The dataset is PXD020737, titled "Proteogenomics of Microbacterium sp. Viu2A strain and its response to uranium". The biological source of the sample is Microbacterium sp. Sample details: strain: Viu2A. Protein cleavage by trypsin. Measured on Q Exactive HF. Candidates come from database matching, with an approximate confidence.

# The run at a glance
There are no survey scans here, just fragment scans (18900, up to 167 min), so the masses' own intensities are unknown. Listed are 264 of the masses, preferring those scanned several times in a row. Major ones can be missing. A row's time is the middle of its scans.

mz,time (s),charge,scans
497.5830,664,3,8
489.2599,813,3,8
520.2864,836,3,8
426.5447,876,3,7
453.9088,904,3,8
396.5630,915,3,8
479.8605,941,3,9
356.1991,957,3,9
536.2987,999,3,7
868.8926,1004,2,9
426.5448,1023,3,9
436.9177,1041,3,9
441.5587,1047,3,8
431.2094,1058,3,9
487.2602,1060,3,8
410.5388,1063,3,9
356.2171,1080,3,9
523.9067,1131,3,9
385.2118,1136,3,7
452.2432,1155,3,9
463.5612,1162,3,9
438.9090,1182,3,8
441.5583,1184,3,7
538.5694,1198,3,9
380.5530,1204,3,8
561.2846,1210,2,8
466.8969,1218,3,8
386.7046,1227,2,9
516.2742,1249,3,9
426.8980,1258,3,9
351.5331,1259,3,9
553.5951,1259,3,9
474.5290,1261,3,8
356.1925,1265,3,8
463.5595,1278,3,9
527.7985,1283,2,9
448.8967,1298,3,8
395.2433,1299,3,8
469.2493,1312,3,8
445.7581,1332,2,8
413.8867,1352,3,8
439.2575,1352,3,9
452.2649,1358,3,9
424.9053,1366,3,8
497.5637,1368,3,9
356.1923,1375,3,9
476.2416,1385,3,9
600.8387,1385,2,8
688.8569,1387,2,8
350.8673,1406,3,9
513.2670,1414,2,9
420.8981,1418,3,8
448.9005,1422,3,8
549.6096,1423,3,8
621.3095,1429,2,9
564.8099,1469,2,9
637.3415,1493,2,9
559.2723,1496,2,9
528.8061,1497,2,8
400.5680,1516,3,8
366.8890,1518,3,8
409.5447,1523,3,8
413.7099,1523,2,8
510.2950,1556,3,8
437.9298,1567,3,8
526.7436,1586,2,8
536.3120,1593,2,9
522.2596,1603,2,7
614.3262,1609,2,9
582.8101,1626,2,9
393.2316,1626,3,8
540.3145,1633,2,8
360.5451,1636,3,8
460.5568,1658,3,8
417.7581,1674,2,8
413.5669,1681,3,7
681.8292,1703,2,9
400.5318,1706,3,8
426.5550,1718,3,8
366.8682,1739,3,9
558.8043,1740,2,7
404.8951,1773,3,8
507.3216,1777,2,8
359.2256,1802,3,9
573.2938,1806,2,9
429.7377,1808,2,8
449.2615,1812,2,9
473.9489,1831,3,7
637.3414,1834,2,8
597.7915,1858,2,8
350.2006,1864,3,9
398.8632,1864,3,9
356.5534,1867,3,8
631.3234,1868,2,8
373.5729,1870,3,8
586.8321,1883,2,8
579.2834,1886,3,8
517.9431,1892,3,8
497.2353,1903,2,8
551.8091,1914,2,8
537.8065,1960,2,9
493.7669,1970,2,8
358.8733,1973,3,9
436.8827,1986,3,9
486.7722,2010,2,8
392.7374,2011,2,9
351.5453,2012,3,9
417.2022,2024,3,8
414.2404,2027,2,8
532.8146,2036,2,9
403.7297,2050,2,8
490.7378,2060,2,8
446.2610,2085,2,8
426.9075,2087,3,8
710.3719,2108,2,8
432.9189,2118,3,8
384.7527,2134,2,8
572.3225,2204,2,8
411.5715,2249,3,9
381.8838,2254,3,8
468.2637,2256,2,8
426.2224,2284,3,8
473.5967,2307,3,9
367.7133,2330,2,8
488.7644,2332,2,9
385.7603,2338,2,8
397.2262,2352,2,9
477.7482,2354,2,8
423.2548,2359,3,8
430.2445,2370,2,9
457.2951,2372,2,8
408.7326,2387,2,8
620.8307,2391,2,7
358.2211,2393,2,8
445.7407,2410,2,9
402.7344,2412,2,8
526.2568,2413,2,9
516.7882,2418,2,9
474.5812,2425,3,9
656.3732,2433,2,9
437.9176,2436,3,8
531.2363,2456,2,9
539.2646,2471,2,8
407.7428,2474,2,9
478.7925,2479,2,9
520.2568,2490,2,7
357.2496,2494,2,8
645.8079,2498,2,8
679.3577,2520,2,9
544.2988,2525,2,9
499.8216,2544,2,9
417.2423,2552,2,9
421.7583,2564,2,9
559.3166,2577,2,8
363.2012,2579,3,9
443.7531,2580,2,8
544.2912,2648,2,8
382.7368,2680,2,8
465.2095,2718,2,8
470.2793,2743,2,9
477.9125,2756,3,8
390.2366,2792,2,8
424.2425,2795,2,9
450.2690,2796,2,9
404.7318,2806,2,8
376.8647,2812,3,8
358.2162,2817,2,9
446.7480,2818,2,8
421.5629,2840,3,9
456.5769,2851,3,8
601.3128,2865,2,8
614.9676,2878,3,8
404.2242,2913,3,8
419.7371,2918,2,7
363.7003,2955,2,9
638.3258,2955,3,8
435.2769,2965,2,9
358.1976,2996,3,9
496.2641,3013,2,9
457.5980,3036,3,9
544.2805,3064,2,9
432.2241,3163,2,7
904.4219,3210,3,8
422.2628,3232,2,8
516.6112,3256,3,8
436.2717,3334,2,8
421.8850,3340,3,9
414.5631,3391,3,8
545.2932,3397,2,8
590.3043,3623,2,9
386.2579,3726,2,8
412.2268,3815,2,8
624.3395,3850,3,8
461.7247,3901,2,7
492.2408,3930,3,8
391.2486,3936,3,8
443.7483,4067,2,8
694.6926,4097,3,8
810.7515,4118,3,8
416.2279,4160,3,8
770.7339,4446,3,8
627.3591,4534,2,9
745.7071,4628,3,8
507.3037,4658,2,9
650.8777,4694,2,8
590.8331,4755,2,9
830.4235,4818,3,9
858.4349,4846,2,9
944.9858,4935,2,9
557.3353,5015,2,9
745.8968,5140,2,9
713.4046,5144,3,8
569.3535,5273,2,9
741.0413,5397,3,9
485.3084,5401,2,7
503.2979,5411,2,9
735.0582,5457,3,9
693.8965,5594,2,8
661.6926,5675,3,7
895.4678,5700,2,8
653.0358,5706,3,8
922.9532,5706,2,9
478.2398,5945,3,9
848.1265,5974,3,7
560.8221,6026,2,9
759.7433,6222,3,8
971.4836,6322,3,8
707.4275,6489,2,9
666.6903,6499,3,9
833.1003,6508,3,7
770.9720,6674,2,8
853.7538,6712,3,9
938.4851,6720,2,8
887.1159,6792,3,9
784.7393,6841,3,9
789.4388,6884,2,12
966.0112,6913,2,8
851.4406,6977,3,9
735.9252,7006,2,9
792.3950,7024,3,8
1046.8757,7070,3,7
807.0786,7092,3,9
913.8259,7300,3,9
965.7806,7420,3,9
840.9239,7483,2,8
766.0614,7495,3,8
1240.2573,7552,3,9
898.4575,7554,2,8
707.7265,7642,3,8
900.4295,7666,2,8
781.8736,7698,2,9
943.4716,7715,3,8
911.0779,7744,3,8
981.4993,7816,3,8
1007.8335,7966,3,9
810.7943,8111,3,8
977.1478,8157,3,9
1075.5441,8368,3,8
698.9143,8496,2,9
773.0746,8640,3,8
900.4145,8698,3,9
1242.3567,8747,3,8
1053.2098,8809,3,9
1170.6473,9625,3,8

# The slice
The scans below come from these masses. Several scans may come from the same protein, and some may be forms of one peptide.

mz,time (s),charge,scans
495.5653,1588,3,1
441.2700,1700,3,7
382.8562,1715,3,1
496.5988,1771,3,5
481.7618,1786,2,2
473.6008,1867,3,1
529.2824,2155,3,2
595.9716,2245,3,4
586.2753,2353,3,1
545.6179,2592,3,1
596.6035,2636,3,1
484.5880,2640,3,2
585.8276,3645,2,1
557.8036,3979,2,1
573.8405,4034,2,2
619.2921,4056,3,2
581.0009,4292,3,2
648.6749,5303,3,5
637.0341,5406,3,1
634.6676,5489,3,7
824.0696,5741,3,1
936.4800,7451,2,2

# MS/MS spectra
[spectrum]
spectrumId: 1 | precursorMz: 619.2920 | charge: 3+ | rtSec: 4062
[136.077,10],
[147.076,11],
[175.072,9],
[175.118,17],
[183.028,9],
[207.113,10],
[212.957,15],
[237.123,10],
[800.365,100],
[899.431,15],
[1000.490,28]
Best hit: SSFTYAGAATVPEFHDR, probability 0.90
Explained peaks: y1 at 175.118; y6 at 800.365; y7 at 899.431; y8 at 1000.490; b2 at 175.072; a2 at 147.076; imm(Y) at 136.077

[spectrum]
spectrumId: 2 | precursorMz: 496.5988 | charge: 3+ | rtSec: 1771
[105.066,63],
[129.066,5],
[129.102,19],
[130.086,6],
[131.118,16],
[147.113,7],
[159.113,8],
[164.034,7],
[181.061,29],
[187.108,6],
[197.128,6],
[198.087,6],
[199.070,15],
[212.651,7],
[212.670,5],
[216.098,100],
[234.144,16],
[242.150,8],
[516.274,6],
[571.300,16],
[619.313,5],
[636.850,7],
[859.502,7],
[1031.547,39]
Best hit: SQIQGDELRVQSK, probability 0.90
Explained peaks: y1 at 147.113; y2 at 234.144; y7 at 859.502; y9 at 1031.547; y9²⁺ at 516.274; y11²⁺ at 636.850; b2 at 216.098; y1-H2O at 129.102; y1-NH3 at 130.086; y10-H2O²⁺ at 571.300; b2-H2O at 198.087; b2-NH3 at 199.070; b11-NH3²⁺ at 619.313; internal QI at 242.150

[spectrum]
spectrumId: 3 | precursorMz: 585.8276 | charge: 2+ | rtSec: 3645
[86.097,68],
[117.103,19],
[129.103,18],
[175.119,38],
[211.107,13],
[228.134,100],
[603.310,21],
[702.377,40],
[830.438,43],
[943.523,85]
Best hit: VQIQVEALDR, probability 0.99
Explained peaks: y1 at 175.119; y5 at 603.310; y6 at 702.377; y7 at 830.438; y8 at 943.523; b2 at 228.134; b2-NH3 at 211.107; imm(L/I) at 86.097

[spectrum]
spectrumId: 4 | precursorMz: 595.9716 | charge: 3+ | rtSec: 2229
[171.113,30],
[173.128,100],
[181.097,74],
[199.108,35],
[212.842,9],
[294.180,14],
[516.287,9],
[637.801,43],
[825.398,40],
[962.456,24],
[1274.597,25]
Best hit: SIPTLPSGAHGHDNNIR, probability 0.90
Explained peaks: y4 at 516.287; y7 at 825.398; y8 at 962.456; y12 at 1274.597; y12²⁺ at 637.801; a2 at 173.128; internal PT-CO at 171.113; internal PT-H2O at 181.097; internal PT at 199.108

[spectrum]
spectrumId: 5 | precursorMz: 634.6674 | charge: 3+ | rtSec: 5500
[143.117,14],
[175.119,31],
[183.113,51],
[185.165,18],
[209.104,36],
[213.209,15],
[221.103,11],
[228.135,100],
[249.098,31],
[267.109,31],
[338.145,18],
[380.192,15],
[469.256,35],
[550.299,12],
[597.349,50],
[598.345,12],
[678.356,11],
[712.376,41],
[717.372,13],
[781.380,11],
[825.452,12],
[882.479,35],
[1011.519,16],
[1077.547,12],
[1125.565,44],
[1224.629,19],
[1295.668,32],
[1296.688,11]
Best hit: GAVIEHAVNEGLDKFFR, probability 0.99
Explained peaks: y1 at 175.119; y3 at 469.256; y4 at 597.349; y5 at 712.376; y6 at 825.452; y7 at 882.479; y8 at 1011.519; y9 at 1125.565; y10 at 1224.629; y11 at 1295.668; y13²⁺ at 781.380; b3 at 228.135; b7 at 678.356; b11 at 1077.547; b14²⁺ at 717.372; internal HA at 209.104; internal EH-H2O at 249.098; internal EH at 267.109; internal EHA at 338.145; internal IEH at 380.192

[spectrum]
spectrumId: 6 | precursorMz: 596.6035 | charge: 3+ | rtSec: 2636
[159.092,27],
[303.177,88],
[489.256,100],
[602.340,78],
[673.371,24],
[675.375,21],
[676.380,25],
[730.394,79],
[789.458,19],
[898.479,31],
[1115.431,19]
Best hit: SDSTHEGTNEGALWGAR, probability 0.90
Explained peaks: y3 at 303.177; y4 at 489.256; y5 at 602.340; y6 at 673.371; y7 at 730.394; b11 at 1115.431; imm(W) at 159.092

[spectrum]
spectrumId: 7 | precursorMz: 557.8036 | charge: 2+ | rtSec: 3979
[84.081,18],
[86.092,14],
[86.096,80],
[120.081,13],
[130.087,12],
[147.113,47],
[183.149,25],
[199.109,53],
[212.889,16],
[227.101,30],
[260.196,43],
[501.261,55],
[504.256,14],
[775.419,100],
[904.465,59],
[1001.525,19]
Best hit: LPEGLTDELK, probability 0.99
Explained peaks: y1 at 147.113; y2 at 260.196; y7 at 775.419; y8 at 904.465; y9 at 1001.525; y9²⁺ at 501.261; y1-NH3 at 130.087; a2 at 183.149; internal PE-CO at 199.109; internal PE at 227.101; imm(K-NH3) at 84.081; imm(L/I) at 86.096

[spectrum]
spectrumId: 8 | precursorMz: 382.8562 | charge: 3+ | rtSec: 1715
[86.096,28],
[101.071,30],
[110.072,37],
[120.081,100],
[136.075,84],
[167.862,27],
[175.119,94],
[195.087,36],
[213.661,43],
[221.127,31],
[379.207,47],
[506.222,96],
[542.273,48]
Best hit: HGLAYVSEDR, probability 0.99
Explained peaks: y1 at 175.119; y4 at 506.222; b2 at 195.087; b4 at 379.207; b5 at 542.273; imm(L/I) at 86.096; imm(H) at 110.072; imm(Y) at 136.075

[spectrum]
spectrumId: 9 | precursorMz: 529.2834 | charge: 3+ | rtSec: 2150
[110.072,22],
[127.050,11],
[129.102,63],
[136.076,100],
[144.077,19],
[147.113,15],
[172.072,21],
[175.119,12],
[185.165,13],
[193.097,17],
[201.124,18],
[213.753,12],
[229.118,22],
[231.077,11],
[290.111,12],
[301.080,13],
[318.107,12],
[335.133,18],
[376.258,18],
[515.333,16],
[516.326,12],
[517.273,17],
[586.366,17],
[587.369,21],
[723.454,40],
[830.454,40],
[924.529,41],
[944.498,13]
Best hit: NGYDLVNSPHITKK, probability 0.90
Explained peaks: y1 at 147.113; y3 at 376.258; y6 at 723.454; y8 at 924.529; b2 at 172.072; b3 at 335.133; y1-H2O at 129.102; b3-NH3 at 318.107; a2 at 144.077; internal DL-CO at 201.124; internal DL at 229.118; imm(H) at 110.072; imm(Y) at 136.076

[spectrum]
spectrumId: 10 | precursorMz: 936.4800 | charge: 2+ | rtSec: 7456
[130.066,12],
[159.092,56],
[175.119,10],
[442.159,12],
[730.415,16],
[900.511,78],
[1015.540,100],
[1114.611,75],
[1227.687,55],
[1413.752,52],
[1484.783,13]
Best hit: WSNAGELVDGIEELAIR, probability 0.99
Explained peaks: y1 at 175.119; y6 at 730.415; y8 at 900.511; y9 at 1015.540; y10 at 1114.611; y11 at 1227.687; y13 at 1413.752; y14 at 1484.783; imm(W) at 159.092

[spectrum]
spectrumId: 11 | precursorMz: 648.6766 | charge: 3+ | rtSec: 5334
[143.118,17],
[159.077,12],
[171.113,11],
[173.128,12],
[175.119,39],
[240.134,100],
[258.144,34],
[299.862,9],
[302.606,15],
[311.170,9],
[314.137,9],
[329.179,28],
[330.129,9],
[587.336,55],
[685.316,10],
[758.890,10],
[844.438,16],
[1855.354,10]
Best hit: GTVAVDDIATTVVDAANRR, probability 0.90
Explained peaks: y1 at 175.119; y5 at 587.336; y14²⁺ at 758.890; b2 at 159.077; b3 at 258.144; b4 at 329.179; b3-H2O at 240.134; b4-H2O at 311.170; internal VA-CO at 143.118; internal VA at 171.113; internal VDD at 330.129

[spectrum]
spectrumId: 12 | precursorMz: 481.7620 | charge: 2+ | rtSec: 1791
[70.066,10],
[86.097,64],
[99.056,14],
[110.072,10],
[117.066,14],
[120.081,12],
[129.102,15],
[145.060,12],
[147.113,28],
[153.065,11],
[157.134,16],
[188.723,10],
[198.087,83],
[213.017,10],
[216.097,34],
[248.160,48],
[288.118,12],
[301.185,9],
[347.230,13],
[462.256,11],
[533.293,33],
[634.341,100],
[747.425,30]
Best hit: GSALTADVTK, probability 0.99
Explained peaks: y1 at 147.113; y2 at 248.160; y3 at 347.230; y4 at 462.256; y5 at 533.293; y6 at 634.341; y7 at 747.425; b2 at 145.060; b3 at 216.097; y1-H2O at 129.102; b3-H2O at 198.087; a2 at 117.066; internal TAD at 288.118; imm(L/I) at 86.097

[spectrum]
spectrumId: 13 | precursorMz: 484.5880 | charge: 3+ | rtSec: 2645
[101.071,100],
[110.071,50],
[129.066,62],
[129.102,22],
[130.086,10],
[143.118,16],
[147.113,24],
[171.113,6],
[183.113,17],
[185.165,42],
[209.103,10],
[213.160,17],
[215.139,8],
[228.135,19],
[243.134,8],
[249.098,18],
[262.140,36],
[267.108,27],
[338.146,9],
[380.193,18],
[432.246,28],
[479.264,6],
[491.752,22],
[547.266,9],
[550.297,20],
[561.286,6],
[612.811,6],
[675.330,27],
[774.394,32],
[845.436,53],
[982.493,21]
Relative to scan 5, this peptide measures about 450.24 Da lighter. Recurring here: scan 5's b3. Shifted by that mass: that scan's y4 to 147.113 (y1 here), y5 to 262.140 (y2 here), y7 to 432.246 (y4 here), y8 to 561.286 (y5 here), y9 to 675.330 (y6 here).
Best hit: GAVIEHAVNEGLDK, probability 0.99
Explained peaks: y1 at 147.113; y2 at 262.140; y4 at 432.246; y5 at 561.286; y6 at 675.330; y7 at 774.394; y8 at 845.436; y9 at 982.493; y9²⁺ at 491.752; y11²⁺ at 612.811; b2 at 129.066; b3 at 228.135; y1-H2O at 129.102; y1-NH3 at 130.086; y10-H2O²⁺ at 547.266; a2 at 101.071; internal AV-CO at 143.118; internal AV at 171.113; internal VI-CO at 185.165; internal HA at 209.103; internal VI at 213.160; internal IE-CO at 215.139; internal IE at 243.134; internal EH-H2O at 249.098; internal EH at 267.108; internal EHA at 338.146; internal IEH at 380.193; internal VIEH at 479.264; imm(H) at 110.071

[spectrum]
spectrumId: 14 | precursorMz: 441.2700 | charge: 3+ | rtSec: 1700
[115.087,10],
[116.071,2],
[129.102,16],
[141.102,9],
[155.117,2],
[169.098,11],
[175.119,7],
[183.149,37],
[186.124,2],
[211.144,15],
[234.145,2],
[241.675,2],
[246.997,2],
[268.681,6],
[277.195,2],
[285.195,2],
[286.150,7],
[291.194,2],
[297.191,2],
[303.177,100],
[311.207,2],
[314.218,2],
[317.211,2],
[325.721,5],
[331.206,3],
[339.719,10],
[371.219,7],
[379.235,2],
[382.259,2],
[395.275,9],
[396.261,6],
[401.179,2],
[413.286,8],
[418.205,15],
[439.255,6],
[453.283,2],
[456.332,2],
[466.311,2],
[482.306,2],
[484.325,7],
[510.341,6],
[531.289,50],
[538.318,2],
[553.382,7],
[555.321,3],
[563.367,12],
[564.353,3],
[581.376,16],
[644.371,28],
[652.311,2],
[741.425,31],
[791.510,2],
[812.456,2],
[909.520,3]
Best hit: KGKVPAPIIDQR, probability 0.99
Explained peaks: y1 at 175.119; y2 at 303.177; y3 at 418.205; y4 at 531.289; y5 at 644.371; y6 at 741.425; y6²⁺ at 371.219; y7 at 812.456; y8 at 909.520; b2 at 186.124; b3 at 314.218; b4 at 413.286; b5 at 510.341; b6 at 581.376; b6²⁺ at 291.194; b7²⁺ at 339.719; b8 at 791.510; b8²⁺ at 396.261; y2-NH3 at 286.150; y3-NH3 at 401.179; b2-NH3 at 169.098; b3-NH3 at 297.191; b4-H2O at 395.275; b6-H2O at 563.367; b6-NH3 at 564.353; b7-NH3²⁺ at 331.206; a6 at 553.382; internal PI-CO at 183.149; internal PI at 211.144; internal PAPI at 379.235; internal PIID at 439.255

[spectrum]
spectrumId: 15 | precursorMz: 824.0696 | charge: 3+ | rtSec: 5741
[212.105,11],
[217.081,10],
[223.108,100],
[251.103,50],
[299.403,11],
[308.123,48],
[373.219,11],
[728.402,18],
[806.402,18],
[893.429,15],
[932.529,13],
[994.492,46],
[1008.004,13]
Best hit: SYGFSEVEDGETVADVLAARPTR picked at isotope +1, probability 0.60
Explained peaks: y3 at 373.219; y14²⁺ at 728.402; y19²⁺ at 1008.004; b2 at 251.103; b3 at 308.123; a2 at 223.108; internal SE at 217.081

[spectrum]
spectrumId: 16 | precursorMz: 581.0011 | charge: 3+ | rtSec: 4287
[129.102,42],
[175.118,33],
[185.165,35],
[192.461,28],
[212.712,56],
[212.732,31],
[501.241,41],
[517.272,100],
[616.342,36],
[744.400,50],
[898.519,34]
Best hit: LKVEDVTLVQVASPSR, probability 0.90
Explained peaks: y1 at 175.118; y5 at 517.272; y6 at 616.342; y7 at 744.400; b8 at 898.519

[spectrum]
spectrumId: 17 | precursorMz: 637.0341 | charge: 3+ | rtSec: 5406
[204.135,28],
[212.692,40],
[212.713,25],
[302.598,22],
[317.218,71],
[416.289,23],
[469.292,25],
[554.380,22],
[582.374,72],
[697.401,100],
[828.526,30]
Best hit: RALAGLDQQQALEVVLGK, probability 0.90
Explained peaks: y2 at 204.135; y3 at 317.218; y4 at 416.289; y8 at 828.526; b5 at 469.292; b6 at 582.374; b7 at 697.401; a6 at 554.380

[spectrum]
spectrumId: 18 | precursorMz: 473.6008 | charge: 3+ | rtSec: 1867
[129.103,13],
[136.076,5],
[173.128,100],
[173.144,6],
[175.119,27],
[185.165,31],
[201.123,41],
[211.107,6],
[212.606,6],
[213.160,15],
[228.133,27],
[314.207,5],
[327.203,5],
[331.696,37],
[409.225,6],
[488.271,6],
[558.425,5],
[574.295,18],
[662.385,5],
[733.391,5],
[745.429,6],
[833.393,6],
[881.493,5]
Best hit: SILVQTDPRPHR, probability 0.90
Explained peaks: y1 at 175.119; y5 at 662.385; y5²⁺ at 331.696; b2 at 201.123; b3 at 314.207; a2 at 173.128; internal LV-CO at 185.165; internal LV at 213.160; internal VQ at 228.133; internal PRPH at 488.271

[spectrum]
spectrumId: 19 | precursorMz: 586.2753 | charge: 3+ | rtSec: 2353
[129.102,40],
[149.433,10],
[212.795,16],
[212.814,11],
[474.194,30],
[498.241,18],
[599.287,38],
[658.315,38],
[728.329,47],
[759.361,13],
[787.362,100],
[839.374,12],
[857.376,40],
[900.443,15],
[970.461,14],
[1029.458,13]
Best hit: SRDDIAELEETGHER, probability 0.99
Explained peaks: y4 at 498.241; y5 at 599.287; y6 at 728.329; y7 at 857.376; y8 at 970.461; b4 at 474.194; b6 at 658.315; b7 at 787.362; b8 at 900.443; y7-H2O at 839.374; a7 at 759.361

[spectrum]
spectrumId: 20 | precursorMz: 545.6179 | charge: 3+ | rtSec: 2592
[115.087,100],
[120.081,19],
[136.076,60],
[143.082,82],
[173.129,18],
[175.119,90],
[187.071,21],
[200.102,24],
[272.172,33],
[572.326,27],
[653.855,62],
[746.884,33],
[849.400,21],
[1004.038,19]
Best hit: AAGEYLAGHTSFVRR, probability 0.90
Explained peaks: y1 at 175.119; y10²⁺ at 572.326; y11²⁺ at 653.855; y13²⁺ at 746.884; b2 at 143.082; b3 at 200.102; a2 at 115.087; internal GE at 187.071; imm(F) at 120.081; imm(Y) at 136.076

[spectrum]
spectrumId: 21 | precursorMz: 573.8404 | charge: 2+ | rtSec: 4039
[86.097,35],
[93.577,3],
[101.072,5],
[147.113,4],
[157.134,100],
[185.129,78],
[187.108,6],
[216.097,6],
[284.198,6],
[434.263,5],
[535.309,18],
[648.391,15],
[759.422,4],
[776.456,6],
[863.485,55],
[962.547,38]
Best hit: AIVSQLTSSLK, probability 0.99
Explained peaks: y1 at 147.113; y4 at 434.263; y5 at 535.309; y6 at 648.391; y7 at 776.456; y8 at 863.485; y9 at 962.547; b2 at 185.129; b3 at 284.198; y7-NH3 at 759.422; a2 at 157.134; internal VS at 187.108; internal SQ at 216.097; imm(L/I) at 86.097; imm(Q) at 101.072

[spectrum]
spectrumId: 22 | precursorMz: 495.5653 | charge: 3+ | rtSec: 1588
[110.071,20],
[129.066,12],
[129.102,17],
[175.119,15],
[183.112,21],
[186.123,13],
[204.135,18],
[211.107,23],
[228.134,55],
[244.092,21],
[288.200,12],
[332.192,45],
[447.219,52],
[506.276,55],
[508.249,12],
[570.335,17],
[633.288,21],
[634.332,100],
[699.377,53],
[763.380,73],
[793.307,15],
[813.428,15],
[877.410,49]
Best hit: AGEIHAIC(cam)GEN(deam)GAGK, probability 0.99
Explained peaks: y2 at 204.135; y4 at 332.192; y5 at 447.219; y7 at 633.288; y8 at 793.307; b2 at 129.066; b5 at 508.249; y1-H2O at 129.102; y2-H2O at 186.123; internal N(deam)GA at 244.092; imm(H) at 110.071

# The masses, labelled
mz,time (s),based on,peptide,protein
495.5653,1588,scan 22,AGEIHAIC(cam)GEN(deam)GAGK,Xylose ABC transporter ATP-binding protein (A0A4Y4BC41)
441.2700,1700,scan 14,KGKVPAPIIDQR,tig
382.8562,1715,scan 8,HGLAYVSEDR,Xylose ABC transporter ATP-binding protein (A0A4Y4BC41)
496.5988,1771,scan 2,SQIQGDELRVQSK,YajQ family cyclic di-GMP-binding protein (A0ACD4B4C5)
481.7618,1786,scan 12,GSALTADVTK,Amino acid ABC transporter substrate-binding protein (A0A4Y4B4Z8)
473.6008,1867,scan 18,SILVQTDPRPHR,pepN
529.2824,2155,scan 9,NGYDLVNSPHITKK,thrS
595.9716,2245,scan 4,SIPTLPSGAHGHDNNIR,rho
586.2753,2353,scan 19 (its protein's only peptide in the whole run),SRDDIAELEETGHER,NYN domain-containing protein (A0ACD4B345) (rests on one peptide)
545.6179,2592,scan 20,AAGEYLAGHTSFVRR,betB
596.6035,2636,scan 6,SDSTHEGTNEGALWGAR,argH
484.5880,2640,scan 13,GAVIEHAVNEGLDK,tig
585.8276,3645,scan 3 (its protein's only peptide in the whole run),VQIQVEALDR,"Bifunctional (P)ppGpp synthetase/guanosine-3',5'-bis(Diphosphate) 3'-pyrophosphohydrolase (A0ACD4BAH1) (rests on one peptide)"
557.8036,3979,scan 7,LPEGLTDELK,BMP family ABC transporter substrate-binding protein (A0ACD4B9L2)
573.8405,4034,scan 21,AIVSQLTSSLK,alaS
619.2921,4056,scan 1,SSFTYAGAATVPEFHDR,guaB1
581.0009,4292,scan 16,LKVEDVTLVQVASPSR,Trehalose-6-phosphate synthase (A0A4Y4B6B2)
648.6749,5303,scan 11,GTVAVDDIATTVVDAANRR,alaS
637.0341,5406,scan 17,RALAGLDQQQALEVVLGK,rho
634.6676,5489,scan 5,GAVIEHAVNEGLDKFFR,tig
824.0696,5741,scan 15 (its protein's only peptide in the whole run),SYGFSEVEDGETVADVLAARPTR picked at isotope +1 (uncertain),"Cystathionine beta-synthase (A0A4Y4B6P2), if the peptide is right (rests on one peptide)"
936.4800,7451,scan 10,WSNAGELVDGIEELAIR,atpH

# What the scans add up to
- Scans 4 and 17: 2 peptides of Transcription termination factor Rho (rho, A0A4Y4B8I8, Microbacterium maritypicum). These scans cover residues 586-603 and 620-636 of its 636 residues.
- Scans 5, 13 and 14: 3 peptides of Trigger factor (tig, A0AAD3X5Z6, Microbacterium maritypicum). These scans cover residues 47-58 and 62-78 of its 489 residues.
- Scans 8 and 22: 2 peptides of Xylose ABC transporter ATP-binding protein (MLI01_25320, A0A4Y4BC41, Microbacterium maritypicum). These scans cover residues 39-53 and 350-359 of its 522 residues.
- Scans 11 and 21: 2 peptides of Alanine--tRNA ligase (alaS, A0A4Y4BA70, Microbacterium maritypicum). These scans cover residues 547-565 and 720-730 of its 886 residues.